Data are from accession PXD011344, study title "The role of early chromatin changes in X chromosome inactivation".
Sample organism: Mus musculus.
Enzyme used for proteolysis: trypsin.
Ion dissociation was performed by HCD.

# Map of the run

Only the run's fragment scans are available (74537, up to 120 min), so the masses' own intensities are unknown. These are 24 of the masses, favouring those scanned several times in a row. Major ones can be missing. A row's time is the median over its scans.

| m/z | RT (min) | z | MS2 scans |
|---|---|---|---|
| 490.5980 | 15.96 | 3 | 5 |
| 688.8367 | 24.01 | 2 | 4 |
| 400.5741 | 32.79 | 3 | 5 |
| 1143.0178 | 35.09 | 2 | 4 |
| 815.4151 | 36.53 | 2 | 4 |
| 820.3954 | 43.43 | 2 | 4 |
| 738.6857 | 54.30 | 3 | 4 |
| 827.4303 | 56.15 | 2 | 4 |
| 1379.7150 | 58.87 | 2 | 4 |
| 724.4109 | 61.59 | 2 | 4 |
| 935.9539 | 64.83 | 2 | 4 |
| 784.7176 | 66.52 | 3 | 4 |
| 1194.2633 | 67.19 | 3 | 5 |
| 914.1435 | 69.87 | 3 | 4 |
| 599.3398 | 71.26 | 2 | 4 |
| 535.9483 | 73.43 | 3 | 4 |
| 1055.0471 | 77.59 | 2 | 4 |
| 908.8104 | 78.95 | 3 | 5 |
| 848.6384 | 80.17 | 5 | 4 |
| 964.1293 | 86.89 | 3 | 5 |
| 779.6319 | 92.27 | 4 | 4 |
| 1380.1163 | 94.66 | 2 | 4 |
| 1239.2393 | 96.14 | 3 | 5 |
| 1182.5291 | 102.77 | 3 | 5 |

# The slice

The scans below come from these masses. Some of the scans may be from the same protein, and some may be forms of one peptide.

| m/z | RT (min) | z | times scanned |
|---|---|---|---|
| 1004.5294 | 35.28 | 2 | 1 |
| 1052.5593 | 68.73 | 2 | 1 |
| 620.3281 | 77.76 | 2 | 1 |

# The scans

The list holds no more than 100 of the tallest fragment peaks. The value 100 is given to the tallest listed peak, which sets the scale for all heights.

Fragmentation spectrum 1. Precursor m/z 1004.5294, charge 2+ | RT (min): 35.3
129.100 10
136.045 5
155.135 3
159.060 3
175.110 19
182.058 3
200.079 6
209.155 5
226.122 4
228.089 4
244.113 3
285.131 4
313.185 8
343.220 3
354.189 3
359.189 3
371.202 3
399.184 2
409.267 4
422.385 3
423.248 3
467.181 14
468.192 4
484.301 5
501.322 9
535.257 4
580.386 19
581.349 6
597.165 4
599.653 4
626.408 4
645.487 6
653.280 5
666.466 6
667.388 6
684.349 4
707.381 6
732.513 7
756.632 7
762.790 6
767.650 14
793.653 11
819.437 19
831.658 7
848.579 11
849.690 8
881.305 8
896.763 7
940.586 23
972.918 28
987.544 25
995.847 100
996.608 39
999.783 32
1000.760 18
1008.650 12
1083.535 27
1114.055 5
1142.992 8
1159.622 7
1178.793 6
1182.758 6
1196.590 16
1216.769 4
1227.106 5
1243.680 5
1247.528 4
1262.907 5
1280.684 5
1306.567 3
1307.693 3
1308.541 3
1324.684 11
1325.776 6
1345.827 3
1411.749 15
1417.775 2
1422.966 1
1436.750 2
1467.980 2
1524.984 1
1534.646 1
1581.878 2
Matched peaks:
y4	501.322
y8	819.437
y10 +TY	1083.535
y11 +L	1196.590
y12 +Q	1324.684
y13 +S	1411.749
y15 +GL	1581.878
b3 +QAL	313.185
b7	684.349
y4-NH3	484.301
y12-NH3	1307.693
Match: QALNGLSQLTYSSGSPTKR
Confidence: high

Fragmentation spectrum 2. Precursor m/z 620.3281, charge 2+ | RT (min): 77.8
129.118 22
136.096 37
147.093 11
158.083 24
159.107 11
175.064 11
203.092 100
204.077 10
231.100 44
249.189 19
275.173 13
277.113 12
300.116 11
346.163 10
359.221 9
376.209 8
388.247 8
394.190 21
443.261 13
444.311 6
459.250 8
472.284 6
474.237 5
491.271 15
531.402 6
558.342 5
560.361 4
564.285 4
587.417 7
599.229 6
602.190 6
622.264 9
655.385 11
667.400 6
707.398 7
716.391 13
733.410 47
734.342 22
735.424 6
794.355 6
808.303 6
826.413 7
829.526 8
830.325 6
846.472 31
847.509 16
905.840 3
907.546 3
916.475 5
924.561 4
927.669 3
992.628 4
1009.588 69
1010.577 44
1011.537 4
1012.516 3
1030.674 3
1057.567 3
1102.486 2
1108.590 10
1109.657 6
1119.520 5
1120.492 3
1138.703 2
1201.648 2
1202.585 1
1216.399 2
Matched peaks:
y2 +QK	275.173
y3 +L	388.247
y4 +C	491.271
y6 +LE	733.410
y7 +L	846.472
y9 +VY	1108.590
b3 +MVY	394.190
y4-NH3	474.237
y6-NH3	716.391
Match: MVYLLECLQK
Confidence: very high

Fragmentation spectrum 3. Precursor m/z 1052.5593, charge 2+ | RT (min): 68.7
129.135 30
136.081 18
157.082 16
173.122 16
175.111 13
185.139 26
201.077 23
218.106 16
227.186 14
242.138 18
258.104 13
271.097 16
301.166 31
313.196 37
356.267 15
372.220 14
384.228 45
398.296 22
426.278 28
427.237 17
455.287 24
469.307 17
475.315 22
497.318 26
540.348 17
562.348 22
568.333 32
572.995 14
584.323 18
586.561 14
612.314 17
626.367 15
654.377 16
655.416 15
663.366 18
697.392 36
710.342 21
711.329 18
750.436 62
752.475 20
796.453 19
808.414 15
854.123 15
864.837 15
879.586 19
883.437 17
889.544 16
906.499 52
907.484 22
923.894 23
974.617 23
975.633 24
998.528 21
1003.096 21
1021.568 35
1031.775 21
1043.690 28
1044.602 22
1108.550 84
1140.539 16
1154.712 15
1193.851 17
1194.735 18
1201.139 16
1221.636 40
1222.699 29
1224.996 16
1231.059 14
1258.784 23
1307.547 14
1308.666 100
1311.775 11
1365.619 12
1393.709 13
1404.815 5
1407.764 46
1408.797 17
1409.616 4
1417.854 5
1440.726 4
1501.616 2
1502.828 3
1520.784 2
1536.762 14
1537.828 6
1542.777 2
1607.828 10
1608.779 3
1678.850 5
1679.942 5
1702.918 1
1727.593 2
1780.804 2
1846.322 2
Matched peaks:
y6	663.366
y9 +GVS	906.499
y11 +SD	1108.550
y12 +L	1221.636
y13 +S	1308.666
y14 +V	1407.764
y15 +E	1536.762
y16 +A	1607.828
y17 +A	1678.850
b5	426.278
b6 +A	497.318
b7 +A	568.333
b8 +E	697.392
b9 +V	796.453
b17	1542.777
a6	469.307
a7	540.348
Match: AILGAAAEVSLSDGVSTSSLQK
Confidence: high

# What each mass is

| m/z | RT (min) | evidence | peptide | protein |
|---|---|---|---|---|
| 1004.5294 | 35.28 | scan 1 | QALNGLSQLTYSSGSPTKR | Uaca |
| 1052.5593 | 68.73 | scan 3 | AILGAAAEVSLSDGVSTSSLQK | Ppfibp1 |
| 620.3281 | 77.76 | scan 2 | MVYLLECLQK | Ddx41 |